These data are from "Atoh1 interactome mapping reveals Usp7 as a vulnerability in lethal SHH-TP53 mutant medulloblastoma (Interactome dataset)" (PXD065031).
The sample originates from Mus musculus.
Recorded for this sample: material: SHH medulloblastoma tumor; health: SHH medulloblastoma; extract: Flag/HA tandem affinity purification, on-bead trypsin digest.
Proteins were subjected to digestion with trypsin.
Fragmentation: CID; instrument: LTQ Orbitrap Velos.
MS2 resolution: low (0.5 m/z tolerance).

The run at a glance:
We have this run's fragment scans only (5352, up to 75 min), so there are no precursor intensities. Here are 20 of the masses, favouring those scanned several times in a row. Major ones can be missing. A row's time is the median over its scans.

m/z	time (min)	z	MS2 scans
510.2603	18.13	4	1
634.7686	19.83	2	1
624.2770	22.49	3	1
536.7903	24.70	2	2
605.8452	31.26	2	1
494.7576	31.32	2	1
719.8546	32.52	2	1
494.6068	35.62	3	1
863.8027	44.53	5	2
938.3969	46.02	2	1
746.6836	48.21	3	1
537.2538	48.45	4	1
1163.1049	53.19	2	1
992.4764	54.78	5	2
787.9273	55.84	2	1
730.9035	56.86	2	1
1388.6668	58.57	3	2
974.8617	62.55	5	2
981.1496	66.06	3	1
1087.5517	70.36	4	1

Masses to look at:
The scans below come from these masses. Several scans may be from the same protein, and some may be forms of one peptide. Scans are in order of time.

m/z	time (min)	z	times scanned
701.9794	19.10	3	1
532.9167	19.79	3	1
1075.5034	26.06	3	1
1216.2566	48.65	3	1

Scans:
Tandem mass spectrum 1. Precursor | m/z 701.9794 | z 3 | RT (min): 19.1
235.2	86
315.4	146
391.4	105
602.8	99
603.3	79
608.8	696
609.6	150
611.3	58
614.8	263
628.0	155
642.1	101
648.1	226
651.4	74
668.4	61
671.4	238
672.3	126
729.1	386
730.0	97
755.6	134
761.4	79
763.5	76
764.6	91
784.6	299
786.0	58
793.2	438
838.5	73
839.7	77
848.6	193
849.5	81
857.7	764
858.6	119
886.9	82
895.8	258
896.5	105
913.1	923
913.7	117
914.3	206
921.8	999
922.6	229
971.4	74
Peak annotations: 315.4 -> y_3 +PAK | 838.5 -> y_8 | 628.0 -> y_13++ | 671.4 -> y_14++ +S | 729.1 -> y_15++ +D | 793.2 -> y_16++ +Q | 857.7 -> y_17++ +E | 921.8 -> y_18++ +Q | 614.8 -> y_18+++ | 971.4 -> y_19++ +V | 391.4 -> b_3 +YVQ | 763.5 -> b_6 +EQD | 895.8 -> b_17++ | 848.6 -> y_17-H2O++ | 235.2 -> a_2
Proposed sequence: YVQEQDSGQSGSPSHSDPAK
Match confidence: 90%
Next best: none

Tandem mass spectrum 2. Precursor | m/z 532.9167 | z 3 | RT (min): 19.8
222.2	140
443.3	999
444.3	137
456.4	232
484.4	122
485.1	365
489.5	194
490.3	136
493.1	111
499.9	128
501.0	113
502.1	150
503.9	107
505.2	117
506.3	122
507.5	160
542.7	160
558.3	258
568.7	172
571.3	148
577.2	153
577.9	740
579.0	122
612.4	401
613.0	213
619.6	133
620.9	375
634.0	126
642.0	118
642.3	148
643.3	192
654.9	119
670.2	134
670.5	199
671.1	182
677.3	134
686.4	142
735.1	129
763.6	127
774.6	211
Peak annotations: 443.3 -> y_5 | 558.3 -> y_6 +D | 686.4 -> y_8 +GA | 542.7 -> y_12++ | 620.9 -> y_13++ +R | 670.5 -> y_14++ +V | 735.1 -> y_15++ +E | 763.6 -> y_16++ +G | 456.4 -> b_9++ | 485.1 -> b_10++ +G | 577.9 -> b_12++ +AD | 654.9 -> b_14++ +PG | 444.3 -> y_5 13C
Proposed sequence: AGEVRPN(deam)GEGADPGGGR
Match confidence: 90%
Next best: none

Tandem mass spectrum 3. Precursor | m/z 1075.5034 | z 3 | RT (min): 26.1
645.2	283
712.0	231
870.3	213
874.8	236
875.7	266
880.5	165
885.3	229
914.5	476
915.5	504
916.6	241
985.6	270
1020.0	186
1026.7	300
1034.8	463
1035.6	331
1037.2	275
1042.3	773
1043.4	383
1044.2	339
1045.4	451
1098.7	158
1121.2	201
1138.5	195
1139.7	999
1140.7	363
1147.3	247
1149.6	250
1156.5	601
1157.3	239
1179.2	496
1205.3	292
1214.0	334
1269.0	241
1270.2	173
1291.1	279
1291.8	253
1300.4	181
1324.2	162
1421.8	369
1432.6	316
Peak annotations: 645.2 -> y_7 | 914.5 -> y_10 +PAT | 985.6 -> y_11 +A | 1139.7 -> y_13 +PG | 1421.8 -> y_16 +PGQ | 874.8 -> y_19++ +PQT | 1042.3 -> y_22++ +PHT | 1149.6 -> y_25++ +SGA | 1214.0 -> y_27++ +AG | 870.3 -> b_10 | 1156.5 -> b_26++ | 1147.3 -> b_26-H2O++ | 1140.7 -> y_13 13C
Proposed sequence: GGGGGEQQQAGSGAPHTPQTPGQPGAPATPGTAGDK
Match confidence: 90%
Next best: none

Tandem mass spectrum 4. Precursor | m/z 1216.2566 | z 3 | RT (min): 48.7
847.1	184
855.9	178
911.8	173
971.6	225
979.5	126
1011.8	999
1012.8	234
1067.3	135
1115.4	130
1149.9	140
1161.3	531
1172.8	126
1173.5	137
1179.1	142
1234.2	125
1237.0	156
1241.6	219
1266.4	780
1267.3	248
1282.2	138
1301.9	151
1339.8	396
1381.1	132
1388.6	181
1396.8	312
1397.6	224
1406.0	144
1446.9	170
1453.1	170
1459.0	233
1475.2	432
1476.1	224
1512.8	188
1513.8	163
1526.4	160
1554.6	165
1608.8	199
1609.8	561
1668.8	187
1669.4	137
Peak annotations: 1011.8 -> y_17++ | 1161.3 -> y_20++ +GEI | 1266.4 -> y_22++ +PI | 1339.8 -> y_23++ +F | 1396.8 -> y_24++ +N | 1475.2 -> y_26++ +GV | 1512.8 -> b_15 | 1381.1 -> b_25++ | 1608.8 -> y_29-H2O++ or b_16-NH3 | 1513.8 -> b_15 13C
Proposed sequence: TPITQGTGVNFPIGEIPSQPYYHDM(ox)NSGVNLQR
Match confidence: 85%
Next best: other (15%)

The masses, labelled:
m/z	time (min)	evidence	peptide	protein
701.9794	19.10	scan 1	YVQEQDSGQSGSPSHSDPAK	Nfib
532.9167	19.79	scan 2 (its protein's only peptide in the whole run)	AGEVRPN(deam)GEGADPGGGR	Znf219 (rests on one peptide)
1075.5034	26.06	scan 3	GGGGGEQQQAGSGAPHTPQTPGQPGAPATPGTAGDK	Nr2f1
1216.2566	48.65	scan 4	TPITQGTGVNFPIGEIPSQPYYHDM(ox)NSGVNLQR	Nfib

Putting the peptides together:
- Scans 1 and 4: 2 peptides of Nuclear factor 1 B-type (Nfib, P97863). These scans cover residues 183-202 and 229-261 of its 570 residues.